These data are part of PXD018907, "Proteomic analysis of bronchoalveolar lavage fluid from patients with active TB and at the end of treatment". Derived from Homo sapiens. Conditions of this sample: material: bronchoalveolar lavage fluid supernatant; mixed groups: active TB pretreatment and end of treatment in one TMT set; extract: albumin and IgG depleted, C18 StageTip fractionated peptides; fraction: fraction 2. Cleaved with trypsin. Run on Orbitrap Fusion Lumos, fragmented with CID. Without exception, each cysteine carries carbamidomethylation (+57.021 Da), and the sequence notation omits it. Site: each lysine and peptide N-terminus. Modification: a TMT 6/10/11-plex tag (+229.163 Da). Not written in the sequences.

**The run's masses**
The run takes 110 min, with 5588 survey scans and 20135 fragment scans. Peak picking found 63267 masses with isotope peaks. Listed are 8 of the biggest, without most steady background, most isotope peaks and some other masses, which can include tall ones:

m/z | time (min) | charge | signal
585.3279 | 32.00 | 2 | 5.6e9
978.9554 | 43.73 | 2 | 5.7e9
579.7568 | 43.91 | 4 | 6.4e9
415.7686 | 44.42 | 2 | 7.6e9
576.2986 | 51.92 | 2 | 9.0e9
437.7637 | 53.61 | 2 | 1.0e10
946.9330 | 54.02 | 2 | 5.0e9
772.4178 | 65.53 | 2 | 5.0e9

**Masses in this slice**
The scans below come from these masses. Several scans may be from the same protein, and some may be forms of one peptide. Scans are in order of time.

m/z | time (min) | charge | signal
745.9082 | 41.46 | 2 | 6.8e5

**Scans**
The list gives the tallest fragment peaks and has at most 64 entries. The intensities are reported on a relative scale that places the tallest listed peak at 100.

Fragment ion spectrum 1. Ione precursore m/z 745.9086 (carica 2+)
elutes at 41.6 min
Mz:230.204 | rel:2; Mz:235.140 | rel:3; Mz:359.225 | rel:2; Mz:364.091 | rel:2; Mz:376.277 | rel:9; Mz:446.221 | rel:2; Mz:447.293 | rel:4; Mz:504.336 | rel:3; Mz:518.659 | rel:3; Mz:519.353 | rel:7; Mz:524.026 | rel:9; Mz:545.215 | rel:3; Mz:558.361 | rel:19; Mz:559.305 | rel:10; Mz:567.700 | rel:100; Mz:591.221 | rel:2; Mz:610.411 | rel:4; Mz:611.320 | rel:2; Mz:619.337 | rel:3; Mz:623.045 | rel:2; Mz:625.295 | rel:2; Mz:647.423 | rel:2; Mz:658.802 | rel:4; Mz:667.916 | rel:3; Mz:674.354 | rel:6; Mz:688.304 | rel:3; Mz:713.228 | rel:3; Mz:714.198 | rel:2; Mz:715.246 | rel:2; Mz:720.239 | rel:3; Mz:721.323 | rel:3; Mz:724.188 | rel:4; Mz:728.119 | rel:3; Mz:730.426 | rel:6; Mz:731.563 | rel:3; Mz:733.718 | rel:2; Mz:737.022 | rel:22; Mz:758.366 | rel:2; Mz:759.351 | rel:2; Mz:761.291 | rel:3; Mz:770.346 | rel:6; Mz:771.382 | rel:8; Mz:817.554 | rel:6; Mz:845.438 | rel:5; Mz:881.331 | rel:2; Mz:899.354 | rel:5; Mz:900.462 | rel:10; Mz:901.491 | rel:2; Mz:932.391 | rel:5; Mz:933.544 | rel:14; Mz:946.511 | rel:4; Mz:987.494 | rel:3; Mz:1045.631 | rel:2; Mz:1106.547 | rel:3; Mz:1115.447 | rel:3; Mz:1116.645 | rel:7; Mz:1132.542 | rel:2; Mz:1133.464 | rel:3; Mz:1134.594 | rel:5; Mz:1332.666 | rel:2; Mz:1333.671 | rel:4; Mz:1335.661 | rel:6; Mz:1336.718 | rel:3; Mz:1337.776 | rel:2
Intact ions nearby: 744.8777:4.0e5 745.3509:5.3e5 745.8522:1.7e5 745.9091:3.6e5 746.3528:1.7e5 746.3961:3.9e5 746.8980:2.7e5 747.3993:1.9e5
Best hit: ESVESPEQK (90%)
Peak annotations:
376.277 y1
730.426 y4
674.354 b4
946.511 y6
504.336 y2
987.494 b7
359.225 b1

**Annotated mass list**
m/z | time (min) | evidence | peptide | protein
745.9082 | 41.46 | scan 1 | ESVESPEQK | GGT1